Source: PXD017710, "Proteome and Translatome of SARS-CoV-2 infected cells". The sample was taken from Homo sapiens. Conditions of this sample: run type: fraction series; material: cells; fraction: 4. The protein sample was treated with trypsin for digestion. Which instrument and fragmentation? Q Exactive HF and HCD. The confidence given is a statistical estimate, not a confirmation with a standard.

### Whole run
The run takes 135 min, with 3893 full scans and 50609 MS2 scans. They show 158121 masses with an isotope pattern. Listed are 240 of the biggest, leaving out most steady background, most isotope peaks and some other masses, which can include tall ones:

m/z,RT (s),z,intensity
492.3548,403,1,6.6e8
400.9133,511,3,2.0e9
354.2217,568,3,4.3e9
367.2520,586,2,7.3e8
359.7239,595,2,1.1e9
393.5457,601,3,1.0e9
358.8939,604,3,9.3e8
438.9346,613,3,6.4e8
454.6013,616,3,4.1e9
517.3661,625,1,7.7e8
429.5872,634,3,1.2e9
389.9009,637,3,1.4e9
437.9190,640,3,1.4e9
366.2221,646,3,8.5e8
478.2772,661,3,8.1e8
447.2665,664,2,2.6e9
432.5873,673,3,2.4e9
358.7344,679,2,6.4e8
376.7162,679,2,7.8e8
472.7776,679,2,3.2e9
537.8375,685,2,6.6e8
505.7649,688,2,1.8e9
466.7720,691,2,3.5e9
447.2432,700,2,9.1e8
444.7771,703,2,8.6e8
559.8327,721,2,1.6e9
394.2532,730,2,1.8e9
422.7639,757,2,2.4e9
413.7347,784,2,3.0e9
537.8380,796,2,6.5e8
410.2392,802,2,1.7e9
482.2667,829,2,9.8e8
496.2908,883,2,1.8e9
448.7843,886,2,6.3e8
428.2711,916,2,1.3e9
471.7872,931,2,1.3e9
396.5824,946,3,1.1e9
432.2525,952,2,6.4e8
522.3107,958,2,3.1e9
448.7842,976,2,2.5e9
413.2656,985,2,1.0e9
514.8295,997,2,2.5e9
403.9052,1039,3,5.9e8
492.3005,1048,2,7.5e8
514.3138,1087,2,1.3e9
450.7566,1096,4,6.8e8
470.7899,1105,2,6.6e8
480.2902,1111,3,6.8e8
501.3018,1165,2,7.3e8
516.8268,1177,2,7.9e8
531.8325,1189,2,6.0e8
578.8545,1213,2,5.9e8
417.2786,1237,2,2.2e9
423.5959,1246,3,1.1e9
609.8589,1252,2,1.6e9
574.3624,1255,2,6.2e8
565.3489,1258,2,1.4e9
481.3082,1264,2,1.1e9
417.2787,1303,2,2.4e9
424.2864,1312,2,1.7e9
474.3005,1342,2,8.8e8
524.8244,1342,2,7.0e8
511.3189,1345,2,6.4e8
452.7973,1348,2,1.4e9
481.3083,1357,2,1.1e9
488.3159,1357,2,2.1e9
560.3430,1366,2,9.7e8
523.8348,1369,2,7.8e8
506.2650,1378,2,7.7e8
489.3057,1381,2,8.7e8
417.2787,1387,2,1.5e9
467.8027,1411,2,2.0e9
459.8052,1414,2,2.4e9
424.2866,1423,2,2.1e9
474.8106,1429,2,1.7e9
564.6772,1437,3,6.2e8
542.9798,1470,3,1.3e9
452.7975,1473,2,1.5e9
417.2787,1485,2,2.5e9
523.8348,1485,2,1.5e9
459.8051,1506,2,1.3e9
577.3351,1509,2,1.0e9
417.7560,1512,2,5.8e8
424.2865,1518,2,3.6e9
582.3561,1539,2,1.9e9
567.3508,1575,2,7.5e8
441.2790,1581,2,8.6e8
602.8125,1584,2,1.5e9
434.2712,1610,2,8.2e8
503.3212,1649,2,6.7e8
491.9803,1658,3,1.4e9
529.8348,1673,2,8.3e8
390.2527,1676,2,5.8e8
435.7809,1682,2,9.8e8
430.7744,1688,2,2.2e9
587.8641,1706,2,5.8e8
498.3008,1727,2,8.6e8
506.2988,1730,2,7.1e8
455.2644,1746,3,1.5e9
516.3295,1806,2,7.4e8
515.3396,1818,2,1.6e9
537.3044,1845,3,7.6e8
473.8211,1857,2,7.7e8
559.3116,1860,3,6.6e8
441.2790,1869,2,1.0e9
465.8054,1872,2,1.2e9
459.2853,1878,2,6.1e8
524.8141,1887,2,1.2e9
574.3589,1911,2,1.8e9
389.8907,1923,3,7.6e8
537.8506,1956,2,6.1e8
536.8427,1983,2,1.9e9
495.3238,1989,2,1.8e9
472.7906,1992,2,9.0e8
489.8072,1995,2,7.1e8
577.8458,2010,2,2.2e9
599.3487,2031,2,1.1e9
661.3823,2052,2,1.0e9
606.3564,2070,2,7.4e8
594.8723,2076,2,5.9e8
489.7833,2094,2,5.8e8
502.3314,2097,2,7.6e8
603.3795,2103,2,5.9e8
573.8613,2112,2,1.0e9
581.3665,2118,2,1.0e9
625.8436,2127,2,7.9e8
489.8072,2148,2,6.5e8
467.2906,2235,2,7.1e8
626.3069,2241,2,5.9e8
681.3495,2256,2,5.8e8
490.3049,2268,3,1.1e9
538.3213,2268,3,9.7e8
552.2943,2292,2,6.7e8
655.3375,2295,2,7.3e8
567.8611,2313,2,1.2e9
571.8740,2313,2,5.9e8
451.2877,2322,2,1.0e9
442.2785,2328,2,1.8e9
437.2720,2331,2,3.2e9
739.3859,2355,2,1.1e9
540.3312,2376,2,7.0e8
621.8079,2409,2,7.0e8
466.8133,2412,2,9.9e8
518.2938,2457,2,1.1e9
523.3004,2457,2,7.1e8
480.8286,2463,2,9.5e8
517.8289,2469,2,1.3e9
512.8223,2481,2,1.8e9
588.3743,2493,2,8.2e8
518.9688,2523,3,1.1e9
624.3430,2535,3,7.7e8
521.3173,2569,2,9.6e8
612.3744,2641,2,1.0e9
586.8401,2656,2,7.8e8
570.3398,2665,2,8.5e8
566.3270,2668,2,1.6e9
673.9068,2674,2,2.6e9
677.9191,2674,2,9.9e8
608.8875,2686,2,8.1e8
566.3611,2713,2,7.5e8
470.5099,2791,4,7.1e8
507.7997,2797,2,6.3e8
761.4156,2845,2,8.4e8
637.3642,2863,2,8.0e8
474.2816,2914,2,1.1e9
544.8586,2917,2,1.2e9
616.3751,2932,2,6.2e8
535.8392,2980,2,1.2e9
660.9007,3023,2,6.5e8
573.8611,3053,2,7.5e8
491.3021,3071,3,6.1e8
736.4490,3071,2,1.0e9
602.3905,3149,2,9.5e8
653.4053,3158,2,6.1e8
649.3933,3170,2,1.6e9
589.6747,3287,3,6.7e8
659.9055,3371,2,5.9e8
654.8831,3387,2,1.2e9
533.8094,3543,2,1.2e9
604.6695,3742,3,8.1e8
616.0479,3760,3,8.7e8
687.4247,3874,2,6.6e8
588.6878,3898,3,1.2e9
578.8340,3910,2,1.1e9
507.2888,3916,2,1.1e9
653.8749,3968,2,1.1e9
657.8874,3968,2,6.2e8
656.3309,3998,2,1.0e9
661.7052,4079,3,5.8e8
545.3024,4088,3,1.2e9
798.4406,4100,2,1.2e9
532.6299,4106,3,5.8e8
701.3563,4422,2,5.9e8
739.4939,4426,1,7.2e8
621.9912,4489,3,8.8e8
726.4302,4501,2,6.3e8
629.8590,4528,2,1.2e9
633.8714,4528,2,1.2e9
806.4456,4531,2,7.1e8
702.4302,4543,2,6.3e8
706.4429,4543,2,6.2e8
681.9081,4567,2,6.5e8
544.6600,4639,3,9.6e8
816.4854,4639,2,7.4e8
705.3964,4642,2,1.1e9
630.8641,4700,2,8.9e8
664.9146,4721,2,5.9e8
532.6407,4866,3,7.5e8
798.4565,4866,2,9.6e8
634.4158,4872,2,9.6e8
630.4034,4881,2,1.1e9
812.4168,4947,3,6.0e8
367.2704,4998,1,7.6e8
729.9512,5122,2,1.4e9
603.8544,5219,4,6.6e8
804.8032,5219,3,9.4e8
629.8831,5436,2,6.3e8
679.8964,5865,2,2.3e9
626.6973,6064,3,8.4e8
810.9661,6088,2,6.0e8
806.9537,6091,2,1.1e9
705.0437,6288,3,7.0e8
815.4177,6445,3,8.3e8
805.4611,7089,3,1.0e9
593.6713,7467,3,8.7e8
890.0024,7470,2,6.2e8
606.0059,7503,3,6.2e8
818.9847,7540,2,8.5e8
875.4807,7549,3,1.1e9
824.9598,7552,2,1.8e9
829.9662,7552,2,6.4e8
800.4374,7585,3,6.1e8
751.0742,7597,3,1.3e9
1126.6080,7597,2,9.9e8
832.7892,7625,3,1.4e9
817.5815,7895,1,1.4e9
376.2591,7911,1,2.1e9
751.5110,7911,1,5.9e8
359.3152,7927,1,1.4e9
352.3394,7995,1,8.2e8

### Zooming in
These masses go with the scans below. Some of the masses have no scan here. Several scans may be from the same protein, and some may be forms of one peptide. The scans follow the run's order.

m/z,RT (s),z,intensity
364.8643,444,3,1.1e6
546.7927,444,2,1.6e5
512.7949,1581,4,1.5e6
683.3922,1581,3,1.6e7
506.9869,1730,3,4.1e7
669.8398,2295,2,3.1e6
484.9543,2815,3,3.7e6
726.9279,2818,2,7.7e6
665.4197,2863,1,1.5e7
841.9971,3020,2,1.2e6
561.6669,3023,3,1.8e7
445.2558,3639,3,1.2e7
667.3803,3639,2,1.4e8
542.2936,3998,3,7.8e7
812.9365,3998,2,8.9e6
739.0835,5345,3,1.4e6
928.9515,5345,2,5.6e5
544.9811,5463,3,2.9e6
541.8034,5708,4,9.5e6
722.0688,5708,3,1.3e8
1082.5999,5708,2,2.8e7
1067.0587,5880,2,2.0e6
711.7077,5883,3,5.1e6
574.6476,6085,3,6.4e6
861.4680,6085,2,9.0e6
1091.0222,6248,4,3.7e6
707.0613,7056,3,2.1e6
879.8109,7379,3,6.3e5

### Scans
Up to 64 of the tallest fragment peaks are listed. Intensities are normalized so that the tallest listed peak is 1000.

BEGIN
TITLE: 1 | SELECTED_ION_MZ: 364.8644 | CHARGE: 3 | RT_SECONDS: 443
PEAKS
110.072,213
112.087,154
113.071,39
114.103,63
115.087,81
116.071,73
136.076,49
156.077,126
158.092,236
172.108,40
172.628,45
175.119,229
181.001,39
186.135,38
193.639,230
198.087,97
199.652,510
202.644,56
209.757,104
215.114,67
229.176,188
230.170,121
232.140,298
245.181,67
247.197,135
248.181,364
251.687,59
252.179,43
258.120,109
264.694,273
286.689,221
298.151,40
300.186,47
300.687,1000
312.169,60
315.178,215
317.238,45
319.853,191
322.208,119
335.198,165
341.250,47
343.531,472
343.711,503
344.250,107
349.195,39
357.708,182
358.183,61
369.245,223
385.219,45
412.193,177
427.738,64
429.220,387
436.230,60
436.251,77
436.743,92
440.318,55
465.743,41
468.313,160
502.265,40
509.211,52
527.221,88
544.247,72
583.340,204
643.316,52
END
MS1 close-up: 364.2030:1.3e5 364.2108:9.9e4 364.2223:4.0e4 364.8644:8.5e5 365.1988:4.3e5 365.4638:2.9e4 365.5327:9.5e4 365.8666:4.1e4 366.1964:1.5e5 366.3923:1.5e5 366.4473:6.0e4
Candidates:
#1 [TMT6plex]-RVDNM[Oxidation]GR [high, 98%]
Protein: E3 ubiquitin-protein ligase Itchy homolog (ITCH, Q96J02)
Peak identities: b3++ at 300.687 | parent-CH4SO+++ at 343.531 | y4-CH4SO+ at 429.220 | y2+ at 232.140 | y1-NH3+ at 158.092 | b1++ at 193.639 | y1+ at 175.119 | y3-CH4SO+ at 315.178 | b3-NH3+ at 583.340 | b4++ at 357.708 | b2-NH3+ at 468.313 | R-NH3 immonium at 112.087 | whole tag at 230.170 | y5-CH4SO+ at 544.247 | y2-NH3+ at 215.114 | y6-CH4SO+ at 643.316 | b4-NH3++ at 349.195

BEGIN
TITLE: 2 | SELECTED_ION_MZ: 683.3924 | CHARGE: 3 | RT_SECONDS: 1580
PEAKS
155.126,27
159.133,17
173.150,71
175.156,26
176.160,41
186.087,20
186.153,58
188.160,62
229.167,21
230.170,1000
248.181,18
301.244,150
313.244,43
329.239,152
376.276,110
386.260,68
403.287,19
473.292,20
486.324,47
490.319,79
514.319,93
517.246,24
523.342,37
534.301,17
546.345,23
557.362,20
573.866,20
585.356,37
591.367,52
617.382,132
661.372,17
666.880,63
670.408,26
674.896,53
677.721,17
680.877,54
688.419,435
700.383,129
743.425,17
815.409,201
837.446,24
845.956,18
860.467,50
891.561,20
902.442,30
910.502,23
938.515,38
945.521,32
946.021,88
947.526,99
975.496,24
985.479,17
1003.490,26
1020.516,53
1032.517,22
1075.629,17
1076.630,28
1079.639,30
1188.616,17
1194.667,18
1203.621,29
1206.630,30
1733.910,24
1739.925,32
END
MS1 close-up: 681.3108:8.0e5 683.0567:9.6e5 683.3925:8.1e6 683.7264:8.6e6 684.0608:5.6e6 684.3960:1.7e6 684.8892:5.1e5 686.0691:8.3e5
Candidates:
#1 [TMT6plex]-VGQADDSTK[TMT6plex]PTNK[TMT6plex] [high, 99%]
Protein: Nuclear pore complex protein Nup214 (NUP214, P35658)
Peak identities: whole tag at 230.170 | y4+ at 688.419 | b6+ at 815.409 | b1+ at 329.239 | a1+ at 301.244 | y7++ at 617.382 | b5+ at 700.383 | y1+ at 376.276 | b3+ at 514.319 | y2+ at 490.319 | b2+ at 386.260 | b9++ at 680.877 | y8++ at 674.896 | y3+ at 591.367 | y12++ at 860.467 | a3+ at 486.324 | y5++ at 523.342 | b4+ at 585.356 | b7+ at 902.442 | b8+ at 1003.490 | y4-H2O+ at 670.408 | a8+ at 975.496 | int STK[TMT6plex] at 546.345 | a4+ at 557.362 | int GQ at 186.087 | y2-NH3+ at 473.292 | y6++ at 573.866 | parent-NH3+++ at 677.721 | int DSTK[TMT6plex] at 661.372 | b8-H2O+ at 985.479

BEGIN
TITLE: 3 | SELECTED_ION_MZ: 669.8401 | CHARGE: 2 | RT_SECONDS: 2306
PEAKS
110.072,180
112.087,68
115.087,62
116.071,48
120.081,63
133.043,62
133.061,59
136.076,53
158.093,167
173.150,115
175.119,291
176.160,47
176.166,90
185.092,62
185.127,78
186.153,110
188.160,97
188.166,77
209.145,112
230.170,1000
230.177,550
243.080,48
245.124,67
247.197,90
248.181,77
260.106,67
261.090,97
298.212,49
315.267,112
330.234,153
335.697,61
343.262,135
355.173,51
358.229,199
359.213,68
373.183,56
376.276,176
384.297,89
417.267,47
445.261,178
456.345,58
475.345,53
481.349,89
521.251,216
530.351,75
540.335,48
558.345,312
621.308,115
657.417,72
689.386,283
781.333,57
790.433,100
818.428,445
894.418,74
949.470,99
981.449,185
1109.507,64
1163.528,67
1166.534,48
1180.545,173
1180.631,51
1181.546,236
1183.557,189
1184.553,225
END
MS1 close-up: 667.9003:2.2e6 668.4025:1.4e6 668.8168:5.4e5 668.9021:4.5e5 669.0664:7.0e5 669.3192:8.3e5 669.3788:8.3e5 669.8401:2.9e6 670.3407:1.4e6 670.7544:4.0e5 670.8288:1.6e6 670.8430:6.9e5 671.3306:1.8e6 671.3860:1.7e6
Candidates:
#1 [TMT6plex]-QSLMEMQSR [high, 99%]
Protein: Optineurin (OPTN, Q96CV9)
Peak identities: whole tag at 230.170 | b5+ at 818.428 | b3+ at 558.345 | y1+ at 175.119 | b4+ at 689.386 | y4+ at 521.251 | b1+ at 358.229 | y8+ at 981.449 | b2+ at 445.261 | y1-NH3+ at 158.093 | a1+ at 330.234 | a5+ at 790.433 | b6+ at 949.470 | a3+ at 530.351 | y7+ at 894.418 | R-NH3 immonium at 112.087 | y2-NH3+ at 245.124 | y6+ at 781.333 | y3-NH3+ at 373.183 | b3-H2O+ at 540.335 | a2+ at 417.267

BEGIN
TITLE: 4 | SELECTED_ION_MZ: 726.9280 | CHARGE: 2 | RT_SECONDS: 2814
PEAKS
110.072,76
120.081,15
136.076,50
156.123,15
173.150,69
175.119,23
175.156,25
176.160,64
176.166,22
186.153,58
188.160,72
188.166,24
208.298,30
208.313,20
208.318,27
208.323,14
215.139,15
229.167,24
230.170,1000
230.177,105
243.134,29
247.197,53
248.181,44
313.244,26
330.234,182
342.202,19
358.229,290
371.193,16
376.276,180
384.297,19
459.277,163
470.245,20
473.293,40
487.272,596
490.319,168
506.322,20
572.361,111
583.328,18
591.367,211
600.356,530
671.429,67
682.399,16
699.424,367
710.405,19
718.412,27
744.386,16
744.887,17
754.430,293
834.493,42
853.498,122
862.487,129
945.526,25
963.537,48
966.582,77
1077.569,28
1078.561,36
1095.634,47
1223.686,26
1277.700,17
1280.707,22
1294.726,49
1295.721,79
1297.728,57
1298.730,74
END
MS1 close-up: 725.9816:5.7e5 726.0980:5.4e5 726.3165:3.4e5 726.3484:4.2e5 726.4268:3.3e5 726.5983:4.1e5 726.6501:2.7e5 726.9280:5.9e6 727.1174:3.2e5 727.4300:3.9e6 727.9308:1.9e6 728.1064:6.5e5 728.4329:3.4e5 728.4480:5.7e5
Candidates:
#1 [TMT6plex]-QELVYTNK[TMT6plex] [high, 99%]
Protein: Optineurin (OPTN, Q96CV9)
Peak identities: whole tag at 230.170 | b2+ at 487.272 | b3+ at 600.356 | b4+ at 699.424 | y4+ at 754.430 | b1+ at 358.229 | y3+ at 591.367 | a1+ at 330.234 | y1+ at 376.276 | y2+ at 490.319 | a2+ at 459.277 | b5+ at 862.487 | y5+ at 853.498 | a3+ at 572.361 | y6+ at 966.582 | a4+ at 671.429 | Y immonium at 136.076 | b6+ at 963.537 | y7+ at 1095.634 | a5+ at 834.493 | y2-NH3+ at 473.293 | int EL at 243.134 | b7+ at 1077.569 | parent-NH3++ at 718.412 | b6-H2O+ at 945.526 | b2-NH3+ at 470.245 | int ELV at 342.202 | b3-NH3+ at 583.328 | b4-NH3+ at 682.399 | int EL-CO at 215.139

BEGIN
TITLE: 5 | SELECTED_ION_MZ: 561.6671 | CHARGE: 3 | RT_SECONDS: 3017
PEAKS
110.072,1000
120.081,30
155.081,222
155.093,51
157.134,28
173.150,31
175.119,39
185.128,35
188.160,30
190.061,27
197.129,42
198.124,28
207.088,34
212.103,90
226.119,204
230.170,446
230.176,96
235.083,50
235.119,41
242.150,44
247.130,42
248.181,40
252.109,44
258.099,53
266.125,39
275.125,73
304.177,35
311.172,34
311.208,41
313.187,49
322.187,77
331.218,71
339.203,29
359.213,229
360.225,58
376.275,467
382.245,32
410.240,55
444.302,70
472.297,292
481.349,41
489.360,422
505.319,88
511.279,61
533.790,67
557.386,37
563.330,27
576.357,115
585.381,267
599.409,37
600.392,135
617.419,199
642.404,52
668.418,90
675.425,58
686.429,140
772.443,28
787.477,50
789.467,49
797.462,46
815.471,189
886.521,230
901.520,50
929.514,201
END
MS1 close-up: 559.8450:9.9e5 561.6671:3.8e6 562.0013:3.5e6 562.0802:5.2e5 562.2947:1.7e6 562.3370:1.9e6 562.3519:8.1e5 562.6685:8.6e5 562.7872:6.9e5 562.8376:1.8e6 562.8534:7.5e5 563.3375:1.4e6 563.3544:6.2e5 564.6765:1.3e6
Candidates:
#1 [TMT6plex]-ELLTENHQLK[TMT6plex] [high, 99%]
Protein: Optineurin (OPTN, Q96CV9)
Peak identities: H immonium at 110.072 | y1+ at 376.275 | whole tag at 230.170 | y2+ at 489.360 | b2+ at 472.297 | b3+ at 585.381 | b1+ at 359.213 | b6+ at 929.514 | y3+ at 617.419 | b5+ at 815.471 | b4+ at 686.429 | y3-NH3+ at 600.392 | b4-H2O+ at 668.418 | a1+ at 331.218 | a2+ at 444.302 | b7++ at 533.790 | a6+ at 901.520 | a5+ at 787.477 | b5-H2O+ at 797.462 | int QL at 242.150 | int NH at 252.109 | int HQ at 266.125 | a3+ at 557.386 | y3-H2O+ at 599.409

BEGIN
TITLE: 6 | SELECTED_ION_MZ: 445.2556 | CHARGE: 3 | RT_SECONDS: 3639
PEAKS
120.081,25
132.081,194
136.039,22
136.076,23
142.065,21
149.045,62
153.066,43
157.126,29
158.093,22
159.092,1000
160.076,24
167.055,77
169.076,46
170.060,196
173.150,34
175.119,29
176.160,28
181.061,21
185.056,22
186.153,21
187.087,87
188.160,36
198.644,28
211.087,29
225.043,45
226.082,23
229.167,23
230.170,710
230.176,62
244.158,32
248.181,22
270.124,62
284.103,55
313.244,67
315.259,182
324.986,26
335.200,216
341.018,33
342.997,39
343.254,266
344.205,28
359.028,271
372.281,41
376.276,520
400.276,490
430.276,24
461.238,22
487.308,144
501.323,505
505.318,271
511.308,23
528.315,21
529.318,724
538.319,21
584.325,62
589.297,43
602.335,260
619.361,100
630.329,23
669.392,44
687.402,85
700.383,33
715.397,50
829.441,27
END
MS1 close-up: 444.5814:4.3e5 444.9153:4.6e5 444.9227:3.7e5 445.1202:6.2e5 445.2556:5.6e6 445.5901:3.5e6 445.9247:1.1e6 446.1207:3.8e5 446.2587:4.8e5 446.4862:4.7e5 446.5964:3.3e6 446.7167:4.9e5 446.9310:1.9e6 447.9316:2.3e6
Candidates:
#1 [TMT6plex]-LGEWNEK[TMT6plex] [high, 99%]
Protein: Tumor protein D54 (TPD52L2, O43399)
Peak identities: W immonium at 159.092 | b3+ at 529.318 | whole tag at 230.170 | y1+ at 376.276 | a3+ at 501.323 | b2+ at 400.276 | y2+ at 505.318 | b1+ at 343.254 | y3-NH3+ at 602.335 | a1+ at 315.259 | y2-H2O+ at 487.308 | y3+ at 619.361 | a4+ at 687.402 | b4+ at 715.397 | a2+ at 372.281 | y2-H2O++ at 244.158 | b5+ at 829.441 | b3-H2O+ at 511.308

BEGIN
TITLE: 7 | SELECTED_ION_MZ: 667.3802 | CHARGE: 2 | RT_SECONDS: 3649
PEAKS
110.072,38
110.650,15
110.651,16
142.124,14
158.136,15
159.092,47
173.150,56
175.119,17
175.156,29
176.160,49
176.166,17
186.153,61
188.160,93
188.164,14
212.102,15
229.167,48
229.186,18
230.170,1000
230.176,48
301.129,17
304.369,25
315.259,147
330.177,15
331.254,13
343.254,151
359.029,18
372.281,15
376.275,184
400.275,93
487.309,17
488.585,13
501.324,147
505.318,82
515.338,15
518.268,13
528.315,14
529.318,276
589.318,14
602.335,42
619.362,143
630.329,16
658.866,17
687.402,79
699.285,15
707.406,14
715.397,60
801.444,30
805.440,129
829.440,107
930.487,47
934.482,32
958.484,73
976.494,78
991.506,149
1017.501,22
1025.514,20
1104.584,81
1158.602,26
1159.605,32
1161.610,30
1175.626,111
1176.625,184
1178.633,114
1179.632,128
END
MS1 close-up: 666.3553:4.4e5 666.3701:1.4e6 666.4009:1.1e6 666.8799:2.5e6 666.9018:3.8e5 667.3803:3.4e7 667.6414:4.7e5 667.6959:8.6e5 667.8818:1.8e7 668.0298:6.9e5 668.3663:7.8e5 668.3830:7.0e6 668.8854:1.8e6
Same neutral mass as scan 6, in a different charge state and at about the same time. The peaks in common include that scan's b1+, b2+, b3+, b4+, b5+, y1+, y2+ and y3+.
Candidates:
#1 [TMT6plex]-LGEWNEK[TMT6plex] [high, 99%]
Protein: Tumor protein D54 (TPD52L2, O43399)
Peak identities: whole tag at 230.170 | b3+ at 529.318 | y1+ at 376.275 | b1+ at 343.254 | y6+ at 991.506 | a1+ at 315.259 | a3+ at 501.324 | y3+ at 619.362 | y4+ at 805.440 | b5+ at 829.440 | b2+ at 400.275 | y2+ at 505.318 | a4+ at 687.402 | b6+ at 958.484 | b4+ at 715.397 | a6+ at 930.487 | W immonium at 159.092 | y3-NH3+ at 602.335 | y5+ at 934.482 | a5+ at 801.444 | int WN at 301.129 | y2-H2O+ at 487.309 | parent-NH3++ at 658.866 | a2+ at 372.281

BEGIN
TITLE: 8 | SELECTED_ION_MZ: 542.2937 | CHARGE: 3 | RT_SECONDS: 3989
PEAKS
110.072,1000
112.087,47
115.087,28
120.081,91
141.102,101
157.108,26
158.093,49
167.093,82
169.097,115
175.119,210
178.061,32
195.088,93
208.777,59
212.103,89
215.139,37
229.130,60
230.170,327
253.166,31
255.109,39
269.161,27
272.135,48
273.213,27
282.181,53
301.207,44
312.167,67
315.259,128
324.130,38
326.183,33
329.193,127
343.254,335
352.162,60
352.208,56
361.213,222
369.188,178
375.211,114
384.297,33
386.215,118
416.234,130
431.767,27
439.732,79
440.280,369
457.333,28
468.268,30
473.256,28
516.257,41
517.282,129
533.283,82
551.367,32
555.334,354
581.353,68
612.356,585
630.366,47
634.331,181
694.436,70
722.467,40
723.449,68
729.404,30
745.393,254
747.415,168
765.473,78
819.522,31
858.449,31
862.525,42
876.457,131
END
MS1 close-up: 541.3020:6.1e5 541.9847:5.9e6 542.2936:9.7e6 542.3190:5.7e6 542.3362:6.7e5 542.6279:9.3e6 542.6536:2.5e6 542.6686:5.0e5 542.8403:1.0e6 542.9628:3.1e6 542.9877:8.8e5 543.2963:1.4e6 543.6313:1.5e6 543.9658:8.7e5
Candidates:
#1 [TMT6plex]-LPDGHELTFPNR [high, 99%]
Protein: Galectin-2 (LGALS2, P05162)
Peak identities: H immonium at 110.072 | b4+ at 612.356 | b3+ at 555.334 | b1+ at 343.254 | whole tag at 230.170 | y1+ at 175.119 | y5+ at 634.331 | y3-NH3+ at 369.188 | y6+ at 747.415 | y7+ at 876.457 | a1+ at 315.259 | y3+ at 386.215 | b5++ at 375.211 | int GH at 195.088 | F immonium at 120.081 | int PN at 212.103 | int GH-CO at 167.093 | y4+ at 533.283 | b6++ at 439.732 | y1-NH3+ at 158.093 | y2-NH3+ at 272.135 | R-NH3 immonium at 112.087 | y4-NH3+ at 516.257 | int GHE at 324.130 | int LT at 215.139 | y7-H2O+ at 858.449 | y6-H2O+ at 729.404 | y1-H2O+ at 157.108
Another precursor seems to contribute: [TMT6plex]-ADTLDPALLRPGR/3 at m/z 541.98, with y3+ at 329.193 | b2+ at 416.234 | b3+ at 517.282 | b4+ at 630.366 | b5+ at 745.393

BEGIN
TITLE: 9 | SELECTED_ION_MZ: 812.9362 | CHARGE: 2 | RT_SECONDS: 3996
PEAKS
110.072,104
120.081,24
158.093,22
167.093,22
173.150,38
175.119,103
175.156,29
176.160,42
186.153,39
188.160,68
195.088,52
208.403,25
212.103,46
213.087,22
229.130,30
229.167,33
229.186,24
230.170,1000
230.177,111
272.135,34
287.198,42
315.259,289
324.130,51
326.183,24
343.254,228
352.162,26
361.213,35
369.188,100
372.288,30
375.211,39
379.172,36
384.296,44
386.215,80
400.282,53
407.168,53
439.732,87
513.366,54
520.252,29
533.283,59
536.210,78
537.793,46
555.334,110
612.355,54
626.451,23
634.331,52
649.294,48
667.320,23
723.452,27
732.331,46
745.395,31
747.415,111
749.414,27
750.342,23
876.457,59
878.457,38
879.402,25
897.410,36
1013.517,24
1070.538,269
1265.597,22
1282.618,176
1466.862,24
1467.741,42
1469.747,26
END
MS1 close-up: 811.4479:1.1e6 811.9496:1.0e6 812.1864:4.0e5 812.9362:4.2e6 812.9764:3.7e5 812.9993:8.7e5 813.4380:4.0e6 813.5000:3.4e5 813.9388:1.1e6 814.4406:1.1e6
The same neutral mass as scan 8, at another charge and at about the same time. The peaks in common include that scan's b4+, b6++, y1+, y3+, y4+, y5+, y6+ and y7+.
Candidates:
#1 [TMT6plex]-LPDGHELTFPNR [high, 99%]
Protein: Galectin-2 (LGALS2, P05162)
Peak identities: whole tag at 230.170 | a1+ at 315.259 | y9+ at 1070.538 | b1+ at 343.254 | y11+ at 1282.618 | y6+ at 747.415 | b3+ at 555.334 | H immonium at 110.072 | y1+ at 175.119 | y3-NH3+ at 369.188 | b6++ at 439.732 | y3+ at 386.215 | int PDGHE at 536.210 | y7+ at 876.457 | y4+ at 533.283 | b4+ at 612.355 | int PDGH at 407.168 | int GH at 195.088 | y5+ at 634.331 | int GHE at 324.130 | int PDGHEL at 649.294 | int PN at 212.103 | b8-H2O++ at 537.793 | b6+ at 878.457 | y2-NH3+ at 272.135 | b5+ at 749.414 | F immonium at 120.081 | y8+ at 1013.517 | y1-NH3+ at 158.093 | int PD at 213.087 | int GH-CO at 167.093 | y11-NH3+ at 1265.597

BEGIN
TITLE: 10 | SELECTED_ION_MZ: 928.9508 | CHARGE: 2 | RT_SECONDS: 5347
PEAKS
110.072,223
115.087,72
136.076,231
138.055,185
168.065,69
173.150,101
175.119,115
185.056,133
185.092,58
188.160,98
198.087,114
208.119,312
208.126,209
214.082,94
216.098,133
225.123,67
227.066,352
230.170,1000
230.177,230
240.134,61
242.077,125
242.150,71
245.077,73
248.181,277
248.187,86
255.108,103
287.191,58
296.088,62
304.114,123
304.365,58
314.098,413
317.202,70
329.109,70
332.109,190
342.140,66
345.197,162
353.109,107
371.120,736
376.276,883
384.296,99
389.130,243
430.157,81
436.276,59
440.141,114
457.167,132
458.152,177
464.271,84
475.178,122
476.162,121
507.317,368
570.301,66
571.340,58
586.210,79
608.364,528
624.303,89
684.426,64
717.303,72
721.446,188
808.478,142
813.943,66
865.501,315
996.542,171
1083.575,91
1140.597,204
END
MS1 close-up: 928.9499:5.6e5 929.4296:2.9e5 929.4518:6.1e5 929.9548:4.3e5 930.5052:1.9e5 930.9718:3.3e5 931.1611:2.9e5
Candidates:
#1 [Acetyl]-SDSGSQLGSMGSLTMK[TMT6plex] [high, 99%]
Protein: E3 ubiquitin-protein ligase Itchy homolog (ITCH, Q96J02)
Peak identities: whole tag at 230.170 | y1+ at 376.276 | b4-H2O+ at 371.120 | y3+ at 608.364 | b3-H2O+ at 314.098 | y2+ at 507.317 | b2-H2O+ at 227.066 | y6+ at 865.501 | b4+ at 389.130 | y9+ at 1140.597 | b3+ at 332.109 | y4+ at 721.446 | b5-H2O+ at 458.152 | y7+ at 996.542 | y5+ at 808.478 | int SQ at 216.098 | a3+ at 304.114 | b5+ at 476.162 | int SQ-H2O at 198.087 | y8+ at 1083.575 | b6-H2O+ at 586.210 | b2+ at 245.077 | b7+ at 717.303 | int QL at 242.150

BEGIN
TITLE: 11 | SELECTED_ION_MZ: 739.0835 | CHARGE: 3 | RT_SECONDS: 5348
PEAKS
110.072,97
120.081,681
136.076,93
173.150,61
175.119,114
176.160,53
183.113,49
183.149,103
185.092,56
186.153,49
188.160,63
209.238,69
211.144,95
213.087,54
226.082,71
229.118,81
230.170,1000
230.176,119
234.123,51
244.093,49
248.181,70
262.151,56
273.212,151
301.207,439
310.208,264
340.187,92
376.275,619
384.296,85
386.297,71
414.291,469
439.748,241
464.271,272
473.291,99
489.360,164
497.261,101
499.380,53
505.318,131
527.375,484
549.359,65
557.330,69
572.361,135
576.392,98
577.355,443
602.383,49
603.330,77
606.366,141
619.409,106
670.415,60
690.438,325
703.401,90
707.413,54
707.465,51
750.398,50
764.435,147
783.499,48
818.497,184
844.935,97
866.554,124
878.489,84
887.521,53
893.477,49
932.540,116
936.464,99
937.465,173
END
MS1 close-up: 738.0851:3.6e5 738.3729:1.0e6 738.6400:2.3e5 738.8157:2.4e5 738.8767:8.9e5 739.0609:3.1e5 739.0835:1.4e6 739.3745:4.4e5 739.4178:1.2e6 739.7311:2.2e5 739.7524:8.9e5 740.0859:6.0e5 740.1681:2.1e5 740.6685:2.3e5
Candidates:
#1 [TMT6plex]-ALLPLELQDDGSDSRK[TMT6plex] [high, 99%]
Protein: Vacuolar protein sorting-associated protein 72 homolog (VPS72, Q15906)
Peak identities: whole tag at 230.170 | y1+ at 376.275 | b3+ at 527.375 | b2+ at 414.291 | b1+ at 301.207 | y3++ at 310.208 | y6++ at 439.748 | a1+ at 273.212 | b6+ at 866.554 | y3+ at 619.409 | y7++ at 497.261 | y13++ at 844.935 | int PLE at 340.187 | y6+ at 878.489 | a2+ at 386.297 | a3+ at 499.380 | y3-NH3+ at 602.383

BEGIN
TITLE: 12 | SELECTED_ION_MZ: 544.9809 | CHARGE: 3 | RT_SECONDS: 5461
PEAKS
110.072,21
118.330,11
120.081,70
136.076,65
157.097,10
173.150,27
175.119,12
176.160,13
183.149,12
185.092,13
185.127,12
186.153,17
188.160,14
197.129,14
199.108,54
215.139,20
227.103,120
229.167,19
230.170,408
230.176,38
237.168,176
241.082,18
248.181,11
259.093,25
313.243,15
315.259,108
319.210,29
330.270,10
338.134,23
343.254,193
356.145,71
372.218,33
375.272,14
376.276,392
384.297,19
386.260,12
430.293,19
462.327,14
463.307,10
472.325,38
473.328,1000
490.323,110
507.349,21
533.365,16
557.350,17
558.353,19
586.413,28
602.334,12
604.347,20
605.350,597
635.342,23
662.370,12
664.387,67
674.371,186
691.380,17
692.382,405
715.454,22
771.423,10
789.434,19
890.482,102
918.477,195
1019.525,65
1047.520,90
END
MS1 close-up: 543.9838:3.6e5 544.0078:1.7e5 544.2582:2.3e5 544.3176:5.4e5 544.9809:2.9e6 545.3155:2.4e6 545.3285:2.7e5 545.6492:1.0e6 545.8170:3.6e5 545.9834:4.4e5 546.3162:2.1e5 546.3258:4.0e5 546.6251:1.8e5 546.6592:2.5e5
Candidates:
#1 [TMT6plex]-IFDSPEELPK[TMT6plex] [high, 99%]
Protein: Nuclear pore complex protein Nup214 (NUP214, P35658)
Peak identities: y2+ at 473.328 | b3+ at 605.350 | whole tag at 230.170 | b4+ at 692.382 | y1+ at 376.276 | b6+ at 918.477 | b1+ at 343.254 | b4-H2O+ at 674.371 | y2++ at 237.168 | int PE at 227.103 | b2+ at 490.323 | a1+ at 315.259 | a6+ at 890.482 | b7+ at 1047.520 | int PEE at 356.145 | F immonium at 120.081 | a4+ at 664.387 | a7+ at 1019.525 | int PE-CO at 199.108 | y3+ at 586.413 | int EE at 259.093 | int PEE-H2O at 338.134 | y4+ at 715.454 | b5+ at 789.434 | int EE-H2O at 241.082 | a2+ at 462.327 | int SP at 185.092 | b5-H2O+ at 771.423 | int SP-CO at 157.097

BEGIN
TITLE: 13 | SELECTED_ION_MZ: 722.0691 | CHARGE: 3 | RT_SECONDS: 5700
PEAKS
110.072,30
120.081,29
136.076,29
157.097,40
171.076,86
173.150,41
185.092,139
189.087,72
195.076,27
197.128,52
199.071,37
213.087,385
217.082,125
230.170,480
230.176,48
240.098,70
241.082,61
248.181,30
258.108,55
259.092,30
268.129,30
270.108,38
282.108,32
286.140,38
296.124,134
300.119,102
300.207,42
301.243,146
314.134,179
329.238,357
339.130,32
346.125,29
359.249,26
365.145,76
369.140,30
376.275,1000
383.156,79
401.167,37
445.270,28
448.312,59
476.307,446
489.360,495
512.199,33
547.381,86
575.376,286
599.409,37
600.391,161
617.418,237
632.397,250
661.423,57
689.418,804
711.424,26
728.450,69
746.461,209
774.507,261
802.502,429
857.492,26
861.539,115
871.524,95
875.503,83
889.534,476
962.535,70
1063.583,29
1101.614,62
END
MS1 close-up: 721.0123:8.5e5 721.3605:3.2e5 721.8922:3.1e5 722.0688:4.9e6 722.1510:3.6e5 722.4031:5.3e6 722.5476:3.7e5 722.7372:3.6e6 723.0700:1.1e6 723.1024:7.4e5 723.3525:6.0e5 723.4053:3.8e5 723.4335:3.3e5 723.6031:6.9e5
Candidates:
#1 [TMT6plex]-VFVGGLSPDTSEEQIK[TMT6plex] [high, 99%]
Protein: Heterogeneous nuclear ribonucleoprotein D-like (HNRNPDL, O14979)
Peak identities: y1+ at 376.275 | b5+ at 689.418 | y2+ at 489.360 | whole tag at 230.170 | b7+ at 889.534 | b2+ at 476.307 | b6+ at 802.502 | int PD at 213.087 | b1+ at 329.238 | b3+ at 575.376 | a6+ at 774.507 | b4+ at 632.397 | y3+ at 617.418 | y4+ at 746.461 | int PDT at 314.134 | y3-NH3+ at 600.391 | a1+ at 301.243 | int SP at 185.092 | int PDT-H2O at 296.124 | int DT at 217.082 | a7+ at 861.539 | int SPD at 300.119 | b7-H2O+ at 871.524 | int TS-H2O at 171.076 | a3+ at 547.381 | y5+ at 875.503 | int TS at 189.087 | y6+ at 962.535 | int EQ-H2O at 240.098 | y4-H2O+ at 728.450 | b9+ at 1101.614 | int EE-H2O at 241.082 | a2+ at 448.312 | a5+ at 661.423 | int EQ at 258.108 | int VG at 157.097 | int DT-H2O at 199.071 | y3-H2O+ at 599.409 | int SPDT at 401.167 | int SPD-H2O at 282.108 | int EE at 259.092 | int SEE at 346.125 | F immonium at 120.081 | y7+ at 1063.583 | y5-H2O+ at 857.492 | y1-NH3+ at 359.249

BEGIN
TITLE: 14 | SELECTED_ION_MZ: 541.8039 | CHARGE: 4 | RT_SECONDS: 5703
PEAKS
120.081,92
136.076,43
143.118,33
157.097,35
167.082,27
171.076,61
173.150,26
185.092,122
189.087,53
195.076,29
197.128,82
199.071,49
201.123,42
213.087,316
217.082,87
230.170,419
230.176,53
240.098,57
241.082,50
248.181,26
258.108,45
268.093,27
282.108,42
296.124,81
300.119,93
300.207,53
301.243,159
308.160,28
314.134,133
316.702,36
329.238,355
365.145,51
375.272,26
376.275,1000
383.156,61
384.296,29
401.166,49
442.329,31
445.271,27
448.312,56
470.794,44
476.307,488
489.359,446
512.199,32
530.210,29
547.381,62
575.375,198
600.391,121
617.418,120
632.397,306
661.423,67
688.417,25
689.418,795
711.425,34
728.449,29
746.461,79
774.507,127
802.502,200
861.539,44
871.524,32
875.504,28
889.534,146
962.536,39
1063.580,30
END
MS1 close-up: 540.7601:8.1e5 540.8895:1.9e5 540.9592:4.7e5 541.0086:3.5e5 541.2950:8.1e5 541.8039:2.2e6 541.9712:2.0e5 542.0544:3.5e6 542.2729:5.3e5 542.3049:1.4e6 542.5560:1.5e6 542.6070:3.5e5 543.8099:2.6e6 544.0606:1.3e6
Same neutral mass as scan 13, in a different charge state and at about the same time. Recurring here: that scan's b7+, y1+, y2+, y3+, y4+, y5+, y6+ and y7+.
Candidates:
#1 [TMT6plex]-VFVGGLSPDTSEEQIK[TMT6plex] [high, 99%]
Protein: Heterogeneous nuclear ribonucleoprotein D-like (HNRNPDL, O14979)
Peak identities: y1+ at 376.275 | b5+ at 689.418 | b2+ at 476.307 | y2+ at 489.359 | whole tag at 230.170 | b1+ at 329.238 | int PD at 213.087 | b4+ at 632.397 | b6+ at 802.502 | b3+ at 575.375 | a1+ at 301.243 | b7+ at 889.534 | int PDT at 314.134 | a6+ at 774.507 | int SP at 185.092 | y3-NH3+ at 600.391 | y3+ at 617.418 | int SPD at 300.119 | F immonium at 120.081 | int DT at 217.082 | int PDT-H2O at 296.124 | y4+ at 746.461 | a5+ at 661.423 | a3+ at 547.381 | int TS-H2O at 171.076 | int EQ-H2O at 240.098 | a2+ at 448.312 | int TS at 189.087 | int DT-H2O at 199.071 | int SPDT at 401.166 | int EQ at 258.108 | a7+ at 861.539 | int SPD-H2O at 282.108 | int LS at 201.123 | y6+ at 962.536 | int VG at 157.097 | b7-H2O+ at 871.524 | y7+ at 1063.580 | y4-H2O+ at 728.449 | int PDTSE at 530.210 | y5+ at 875.504 | int SP-H2O at 167.082

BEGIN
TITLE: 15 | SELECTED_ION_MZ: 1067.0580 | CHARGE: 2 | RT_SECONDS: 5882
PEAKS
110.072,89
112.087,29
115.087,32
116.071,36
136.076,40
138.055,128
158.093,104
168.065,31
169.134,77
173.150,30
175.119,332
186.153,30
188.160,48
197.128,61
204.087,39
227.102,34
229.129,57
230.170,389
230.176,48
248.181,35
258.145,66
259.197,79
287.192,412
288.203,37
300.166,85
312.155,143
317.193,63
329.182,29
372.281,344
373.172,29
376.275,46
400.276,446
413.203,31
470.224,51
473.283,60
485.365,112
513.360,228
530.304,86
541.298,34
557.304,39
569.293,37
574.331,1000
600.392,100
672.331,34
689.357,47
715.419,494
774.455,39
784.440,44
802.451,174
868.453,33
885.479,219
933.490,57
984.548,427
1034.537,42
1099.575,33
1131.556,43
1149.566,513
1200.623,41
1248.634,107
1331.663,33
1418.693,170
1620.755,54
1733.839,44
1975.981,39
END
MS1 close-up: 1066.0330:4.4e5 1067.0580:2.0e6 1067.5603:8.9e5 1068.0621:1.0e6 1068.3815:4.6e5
Candidates:
#1 [TMT6plex]-GLLSDSMTDVPVDTGVAAR [high, 99%]
Protein: Tumor protein D54 (TPD52L2, O43399)
Peak identities: y6+ at 574.331 | b9+ at 1149.566 | b5+ at 715.419 | b2+ at 400.276 | y10+ at 984.548 | b1+ at 287.192 | whole tag at 230.170 | a2+ at 372.281 | y1+ at 175.119 | b3+ at 513.360 | y9+ at 885.479 | b6+ at 802.451 | y14+ at 1418.693 | int DVP at 312.155 | a3+ at 485.365 | b10+ at 1248.634 | y1-NH3+ at 158.093 | b4+ at 600.392 | y3-NH3+ at 300.166 | a1+ at 259.197 | int VP-CO at 169.134 | int TGV at 258.145 | y3+ at 317.193 | int VP at 197.128 | y5+ at 473.283 | y2-NH3+ at 229.129 | b7+ at 933.490 | y16+ at 1620.755 | int PVDTG at 470.224 | y7+ at 689.357 | b6-H2O+ at 784.440 | y17+ at 1733.839 | b9-H2O+ at 1131.556 | b8+ at 1034.537 | y12+ at 1200.623 | y6-NH3+ at 557.304 | a6+ at 774.455 | int PVDTGV at 569.293 | y7-NH3+ at 672.331 | y9-NH3+ at 868.453 | y13+ at 1331.663 | y11+ at 1099.575 | int TDVP at 413.203 | int TGVA at 329.182 | int VDTG at 373.172 | R-NH3 immonium at 112.087

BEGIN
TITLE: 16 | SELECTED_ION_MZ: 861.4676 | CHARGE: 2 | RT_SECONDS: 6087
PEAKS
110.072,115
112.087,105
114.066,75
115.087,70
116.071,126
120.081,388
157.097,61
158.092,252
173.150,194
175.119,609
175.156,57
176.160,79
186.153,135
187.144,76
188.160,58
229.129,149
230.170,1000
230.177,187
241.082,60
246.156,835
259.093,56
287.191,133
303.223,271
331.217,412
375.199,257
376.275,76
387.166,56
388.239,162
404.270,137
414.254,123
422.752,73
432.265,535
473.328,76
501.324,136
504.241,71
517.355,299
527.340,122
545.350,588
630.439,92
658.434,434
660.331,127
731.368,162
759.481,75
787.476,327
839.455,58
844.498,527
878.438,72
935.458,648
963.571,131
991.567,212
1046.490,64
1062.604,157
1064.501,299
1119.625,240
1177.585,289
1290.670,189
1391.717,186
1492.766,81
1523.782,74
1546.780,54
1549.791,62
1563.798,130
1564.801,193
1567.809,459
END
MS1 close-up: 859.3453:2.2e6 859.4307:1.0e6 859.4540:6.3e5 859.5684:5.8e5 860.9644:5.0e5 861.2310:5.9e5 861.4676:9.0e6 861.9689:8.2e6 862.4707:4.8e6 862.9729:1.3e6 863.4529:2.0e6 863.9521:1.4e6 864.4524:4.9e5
Candidates:
#1 [TMT6plex]-TTLLEGFAGVEEAR [high, 99%]
Protein: Nuclear pore complex protein Nup214 (NUP214, P35658)
Peak identities: whole tag at 230.170 | y2+ at 246.156 | y9+ at 935.458 | y1+ at 175.119 | b3+ at 545.350 | b2+ at 432.265 | b6+ at 844.498 | b4+ at 658.434 | b1+ at 331.217 | F immonium at 120.081 | b5+ at 787.476 | y10+ at 1064.501 | a3+ at 517.355 | y11+ at 1177.585 | a1+ at 303.223 | y3+ at 375.199 | y1-NH3+ at 158.092 | b9+ at 1119.625 | b7+ at 991.567 | y12+ at 1290.670 | y13+ at 1391.717 | y7+ at 731.368 | b8+ at 1062.604 | y2-NH3+ at 229.129 | a2+ at 404.270 | a7+ at 963.571 | y6+ at 660.331 | b2-H2O+ at 414.254 | b3-H2O+ at 527.340 | R-NH3 immonium at 112.087 | a4+ at 630.439 | a5+ at 759.481 | y8+ at 878.438 | y4+ at 504.241 | y10-H2O+ at 1046.490 | int GV at 157.097 | int EE-H2O at 241.082 | int EE at 259.093

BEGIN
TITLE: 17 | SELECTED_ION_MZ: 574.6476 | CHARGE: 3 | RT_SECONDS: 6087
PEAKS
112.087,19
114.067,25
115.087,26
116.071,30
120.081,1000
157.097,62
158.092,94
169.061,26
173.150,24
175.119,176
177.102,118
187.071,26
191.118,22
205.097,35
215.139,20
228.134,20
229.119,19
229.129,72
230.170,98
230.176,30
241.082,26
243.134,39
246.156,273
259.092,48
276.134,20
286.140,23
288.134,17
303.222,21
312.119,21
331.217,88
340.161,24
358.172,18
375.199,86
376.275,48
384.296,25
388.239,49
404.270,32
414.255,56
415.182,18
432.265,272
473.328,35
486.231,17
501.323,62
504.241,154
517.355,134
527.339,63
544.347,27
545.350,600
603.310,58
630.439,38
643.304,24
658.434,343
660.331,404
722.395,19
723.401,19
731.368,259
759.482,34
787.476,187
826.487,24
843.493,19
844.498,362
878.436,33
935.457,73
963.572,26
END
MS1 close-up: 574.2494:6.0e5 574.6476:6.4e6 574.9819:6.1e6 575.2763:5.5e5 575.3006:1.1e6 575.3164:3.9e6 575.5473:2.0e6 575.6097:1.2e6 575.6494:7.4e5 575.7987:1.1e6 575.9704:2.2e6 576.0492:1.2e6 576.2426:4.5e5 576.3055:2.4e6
The same neutral mass as scan 16, in a different charge state and at about the same time. The peaks in common include scan 16's y1+, y2+, y3+, y4+, y6+, y7+, y8+ and y9+.
Candidates:
#1 [TMT6plex]-TTLLEGFAGVEEAR [high, 99%]
Protein: Nuclear pore complex protein Nup214 (NUP214, P35658)
Peak identities: F immonium at 120.081 | b3+ at 545.350 | y6+ at 660.331 | b6+ at 844.498 | b4+ at 658.434 | y2+ at 246.156 | b2+ at 432.265 | y7+ at 731.368 | b5+ at 787.476 | y1+ at 175.119 | y4+ at 504.241 | a3+ at 517.355 | int GF-CO at 177.102 | whole tag at 230.170 | y1-NH3+ at 158.092 | b1+ at 331.217 | y3+ at 375.199 | y9+ at 935.457 | y2-NH3+ at 229.129 | b3-H2O+ at 527.339 | int GV at 157.097 | y5+ at 603.310 | b2-H2O+ at 414.255 | int EE at 259.092 | int LE at 243.134 | a4+ at 630.439 | int GF at 205.097 | a5+ at 759.482 | y8+ at 878.436 | a2+ at 404.270 | int EG at 187.071 | int EG-H2O at 169.061 | int EE-H2O at 241.082 | y6-NH3+ at 643.304 | b6-H2O+ at 826.487 | int GVE at 286.140 | a1+ at 303.222 | int AGV at 228.134 | int GFA at 276.134 | int TL at 215.139 | R-NH3 immonium at 112.087 | int VE at 229.119 | int GVEE at 415.182 | y3-NH3+ at 358.172 | y4-H2O+ at 486.231

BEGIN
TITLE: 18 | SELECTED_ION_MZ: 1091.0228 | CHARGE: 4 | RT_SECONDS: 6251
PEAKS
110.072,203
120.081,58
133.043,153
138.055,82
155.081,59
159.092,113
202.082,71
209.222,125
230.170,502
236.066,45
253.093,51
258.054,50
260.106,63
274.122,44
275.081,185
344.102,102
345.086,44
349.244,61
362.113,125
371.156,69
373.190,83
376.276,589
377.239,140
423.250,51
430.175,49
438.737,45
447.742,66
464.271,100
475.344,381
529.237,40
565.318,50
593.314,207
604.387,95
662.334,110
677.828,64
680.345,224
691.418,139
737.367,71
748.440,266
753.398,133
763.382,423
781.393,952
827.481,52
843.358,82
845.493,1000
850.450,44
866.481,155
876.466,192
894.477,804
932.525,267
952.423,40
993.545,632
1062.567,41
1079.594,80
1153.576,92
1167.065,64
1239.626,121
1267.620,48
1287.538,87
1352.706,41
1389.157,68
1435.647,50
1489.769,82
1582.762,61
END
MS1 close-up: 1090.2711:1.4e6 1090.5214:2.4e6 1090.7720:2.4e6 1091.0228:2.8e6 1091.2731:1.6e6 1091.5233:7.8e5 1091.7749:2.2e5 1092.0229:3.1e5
Candidates:
#1 [TMT6plex]-FSESTIVC[Carbamidomethyl]NSLDGSNWGQEQREDHLC[Carbamidomethyl]FSPGSEVK[TMT6plex] selected as M+3 [fairly high, 90%]
Protein: Galectin-2 (LGALS2, P05162)
Peak identities: y6+ at 845.493 | b5+ at 781.393 | b6+ at 894.477 | b7+ at 993.545 | y1+ at 376.276 | whole tag at 230.170 | b5-H2O+ at 763.382 | y2+ at 475.344 | y7+ at 932.525 | y5+ at 748.440 | b4+ at 680.345 | b3+ at 593.314 | H immonium at 110.072 | b6-H2O+ at 876.466 | int C[Carbamidomethyl]N at 275.081 | a6+ at 866.481 | C(cam) immonium at 133.043 | b1+ at 377.239 | y4+ at 691.418 | a5+ at 753.398 | int C[Carbamidomethyl]NS at 362.113 | y9+ at 1239.626 | W immonium at 159.092 | b4-H2O+ at 662.334 | int C[Carbamidomethyl]NS-H2O at 344.102 | b2+ at 464.271 | y3+ at 604.387 | b8+ at 1153.576 | int IVC[Carbamidomethyl] at 373.190 | y11+ at 1489.769 | y8+ at 1079.594 | int NS at 202.082 | int PGSE at 371.156 | int VC[Carbamidomethyl] at 260.106 | a1+ at 349.244 | b12+ at 1582.762 | int PG at 155.081 | F immonium at 120.081 | y6-H2O+ at 827.481 | int DH at 253.093 | y6++ at 423.250 | a3+ at 565.318 | b9+ at 1267.620 | int LC[Carbamidomethyl] at 274.122 | y8-NH3+ at 1062.567 | y10+ at 1352.706 | int QRED at 529.237

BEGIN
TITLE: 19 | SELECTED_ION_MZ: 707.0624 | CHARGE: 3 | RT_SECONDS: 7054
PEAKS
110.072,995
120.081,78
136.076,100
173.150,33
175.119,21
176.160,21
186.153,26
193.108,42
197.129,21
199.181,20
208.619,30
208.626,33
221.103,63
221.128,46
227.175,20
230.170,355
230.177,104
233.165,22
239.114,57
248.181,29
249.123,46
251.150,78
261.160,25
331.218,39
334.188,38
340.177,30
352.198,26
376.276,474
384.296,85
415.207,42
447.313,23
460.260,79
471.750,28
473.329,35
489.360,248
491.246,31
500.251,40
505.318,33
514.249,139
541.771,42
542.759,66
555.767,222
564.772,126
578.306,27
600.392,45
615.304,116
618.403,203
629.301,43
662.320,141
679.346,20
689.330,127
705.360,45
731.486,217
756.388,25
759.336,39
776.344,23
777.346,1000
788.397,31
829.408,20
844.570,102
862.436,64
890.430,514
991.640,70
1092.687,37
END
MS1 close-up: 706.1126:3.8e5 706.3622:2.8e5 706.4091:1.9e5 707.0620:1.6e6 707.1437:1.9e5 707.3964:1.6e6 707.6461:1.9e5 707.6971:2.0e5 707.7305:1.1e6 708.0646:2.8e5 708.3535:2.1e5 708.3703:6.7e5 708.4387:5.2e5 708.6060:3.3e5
Candidates:
#1 [TMT6plex]-TESDDLHTFLLEIK[TMT6plex] [high, 99%]
Protein: Nuclear pore complex protein Nup214 (NUP214, P35658)
Peak identities: b5+ at 777.346 | H immonium at 110.072 | b6+ at 890.430 | y1+ at 376.276 | whole tag at 230.170 | y2+ at 489.360 | b8-H2O++ at 555.767 | y4+ at 731.486 | y3+ at 618.403 | b4+ at 662.320 | b7++ at 514.249 | b8++ at 564.772 | y5+ at 844.570 | b2+ at 460.260 | F immonium at 120.081 | int LH at 251.150 | y6+ at 991.640 | a6+ at 862.436 | int HT-H2O at 221.103 | int HT at 239.114 | int TF at 249.123 | int TF-CO at 221.128 | y3-H2O+ at 600.392 | b9-H2O++ at 629.301 | b1+ at 331.218 | b5-H2O+ at 759.336 | int LHT-H2O at 334.188 | y7+ at 1092.687 | int LHT at 352.198 | int FL at 261.160 | int FL-CO at 233.165 | int LL at 227.175 | int LL-CO at 199.181

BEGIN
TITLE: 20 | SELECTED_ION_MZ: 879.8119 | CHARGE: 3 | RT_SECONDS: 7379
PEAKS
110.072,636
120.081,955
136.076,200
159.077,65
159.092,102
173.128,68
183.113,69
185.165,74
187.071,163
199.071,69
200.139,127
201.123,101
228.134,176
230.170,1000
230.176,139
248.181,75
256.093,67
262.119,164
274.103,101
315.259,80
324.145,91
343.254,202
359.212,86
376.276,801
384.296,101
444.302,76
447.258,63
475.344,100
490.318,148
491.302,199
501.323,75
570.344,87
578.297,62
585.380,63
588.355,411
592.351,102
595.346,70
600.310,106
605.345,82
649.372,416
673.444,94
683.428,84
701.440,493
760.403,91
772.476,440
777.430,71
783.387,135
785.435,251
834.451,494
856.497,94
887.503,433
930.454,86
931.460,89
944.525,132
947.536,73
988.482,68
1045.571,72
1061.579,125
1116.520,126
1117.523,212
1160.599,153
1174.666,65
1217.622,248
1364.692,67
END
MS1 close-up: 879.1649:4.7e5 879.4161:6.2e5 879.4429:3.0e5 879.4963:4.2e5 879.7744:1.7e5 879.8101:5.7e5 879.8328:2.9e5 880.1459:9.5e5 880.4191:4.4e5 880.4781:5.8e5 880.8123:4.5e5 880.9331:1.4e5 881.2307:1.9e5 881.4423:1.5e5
Candidates:
#1 [TMT6plex]-ITGSIADGTDGFVINLGQGTDK[TMT6plex] [high, 99%]
Protein: Galectin-2 (LGALS2, P05162)
Peak identities: whole tag at 230.170 | F immonium at 120.081 | y1+ at 376.276 | y6+ at 834.451 | b5+ at 701.440 | b6+ at 772.476 | b7+ at 887.503 | y4+ at 649.372 | b4+ at 588.355 | b11+ at 1217.622 | b1+ at 343.254 | y2+ at 491.302 | int IN at 228.134 | int AD at 187.071 | b10+ at 1160.599 | b8+ at 944.525 | int IN-CO at 200.139 | y8+ at 1061.579 | y3+ at 592.351 | int DGT at 274.103 | int SI at 201.123 | a5+ at 673.444 | y5-NH3+ at 760.403 | b4-H2O+ at 570.344 | b5-H2O+ at 683.428 | a1+ at 315.259 | b2+ at 444.302 | b3+ at 501.323 | y7+ at 947.536 | b9+ at 1045.571 | y5+ at 777.430 | int SI-H2O at 183.113 | int SI-CO at 173.128 | b12+ at 1364.692 | int DGT-H2O at 256.093 | int TG at 159.077 | y9+ at 1174.666
Another precursor seems to contribute: [TMT6plex]-EYFGGFGEVESIELPM[Oxidation]DNK[TMT6plex]/3 at m/z 879.11, with y2+ at 490.318 | y3+ at 605.345 | b5+ at 783.387 | b6+ at 930.454 | b8+ at 1116.520

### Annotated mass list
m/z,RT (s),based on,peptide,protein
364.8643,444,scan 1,[TMT6plex]-RVDNM[Oxidation]GR,ITCH
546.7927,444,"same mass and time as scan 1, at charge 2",[TMT6plex]-RVDNM[Oxidation]GR,ITCH
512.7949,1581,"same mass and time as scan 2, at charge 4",[TMT6plex]-VGQADDSTK[TMT6plex]PTNK[TMT6plex],NUP214
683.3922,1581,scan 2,[TMT6plex]-VGQADDSTK[TMT6plex]PTNK[TMT6plex],NUP214
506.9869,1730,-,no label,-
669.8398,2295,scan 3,[TMT6plex]-QSLMEMQSR,OPTN
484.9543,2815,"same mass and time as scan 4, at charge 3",[TMT6plex]-QELVYTNK[TMT6plex],OPTN
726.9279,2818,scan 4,[TMT6plex]-QELVYTNK[TMT6plex],OPTN
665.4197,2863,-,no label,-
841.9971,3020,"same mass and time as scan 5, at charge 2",[TMT6plex]-ELLTENHQLK[TMT6plex],OPTN
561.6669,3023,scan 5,[TMT6plex]-ELLTENHQLK[TMT6plex],OPTN
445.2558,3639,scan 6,[TMT6plex]-LGEWNEK[TMT6plex],TPD52L2
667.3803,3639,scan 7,[TMT6plex]-LGEWNEK[TMT6plex],TPD52L2
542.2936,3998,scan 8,[TMT6plex]-LPDGHELTFPNR,LGALS2
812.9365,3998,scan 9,[TMT6plex]-LPDGHELTFPNR,LGALS2
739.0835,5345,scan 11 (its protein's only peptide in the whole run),[TMT6plex]-ALLPLELQDDGSDSRK[TMT6plex],VPS72 (rests on one peptide)
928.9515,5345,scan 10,[Acetyl]-SDSGSQLGSMGSLTMK[TMT6plex],ITCH
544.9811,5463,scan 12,[TMT6plex]-IFDSPEELPK[TMT6plex],NUP214
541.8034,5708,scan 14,[TMT6plex]-VFVGGLSPDTSEEQIK[TMT6plex],HNRNPDL
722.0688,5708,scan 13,[TMT6plex]-VFVGGLSPDTSEEQIK[TMT6plex],HNRNPDL
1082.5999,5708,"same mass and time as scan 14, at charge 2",[TMT6plex]-VFVGGLSPDTSEEQIK[TMT6plex],HNRNPDL
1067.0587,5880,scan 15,[TMT6plex]-GLLSDSMTDVPVDTGVAAR,TPD52L2
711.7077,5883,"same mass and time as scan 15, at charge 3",[TMT6plex]-GLLSDSMTDVPVDTGVAAR,TPD52L2
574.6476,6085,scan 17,[TMT6plex]-TTLLEGFAGVEEAR,NUP214
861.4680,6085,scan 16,[TMT6plex]-TTLLEGFAGVEEAR,NUP214
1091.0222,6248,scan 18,[TMT6plex]-FSESTIVC[Carbamidomethyl]NSLDGSNWGQEQREDHLC[Carbamidomethyl]FSPGSEVK[TMT6plex] selected as M+3,LGALS2
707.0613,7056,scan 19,[TMT6plex]-TESDDLHTFLLEIK[TMT6plex],NUP214
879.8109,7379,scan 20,[TMT6plex]-ITGSIADGTDGFVINLGQGTDK[TMT6plex],LGALS2

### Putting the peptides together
- Scans 1 and 10: 2 peptides of E3 ubiquitin-protein ligase Itchy homolog (ITCH, Q96J02). These scans cover residues 2-17 and 367-373 of its 903 residues.
- Scans 2, 12, 16, 17 and 19: 4 peptides of Nuclear pore complex protein Nup214 (NUP214, P35658). These scans cover residues 27-36, 742-755, 770-783 and 1339-1351 of its 2090 residues.
- Scans 3, 4 and 5: 3 peptides of Optineurin (OPTN, Q96CV9). These scans cover residues 46-55, 352-359 and 512-520 of its 577 residues.
- Scans 6, 7 and 15: 2 peptides of Tumor protein D54 (TPD52L2, O43399). These scans cover residues 16-34 and 113-119 of its 206 residues.
- Scans 8, 9, 18 and 20: 3 peptides of Galectin-2 (LGALS2, P05162). These scans cover residues 20-41, 50-83 and 97-108 of its 132 residues.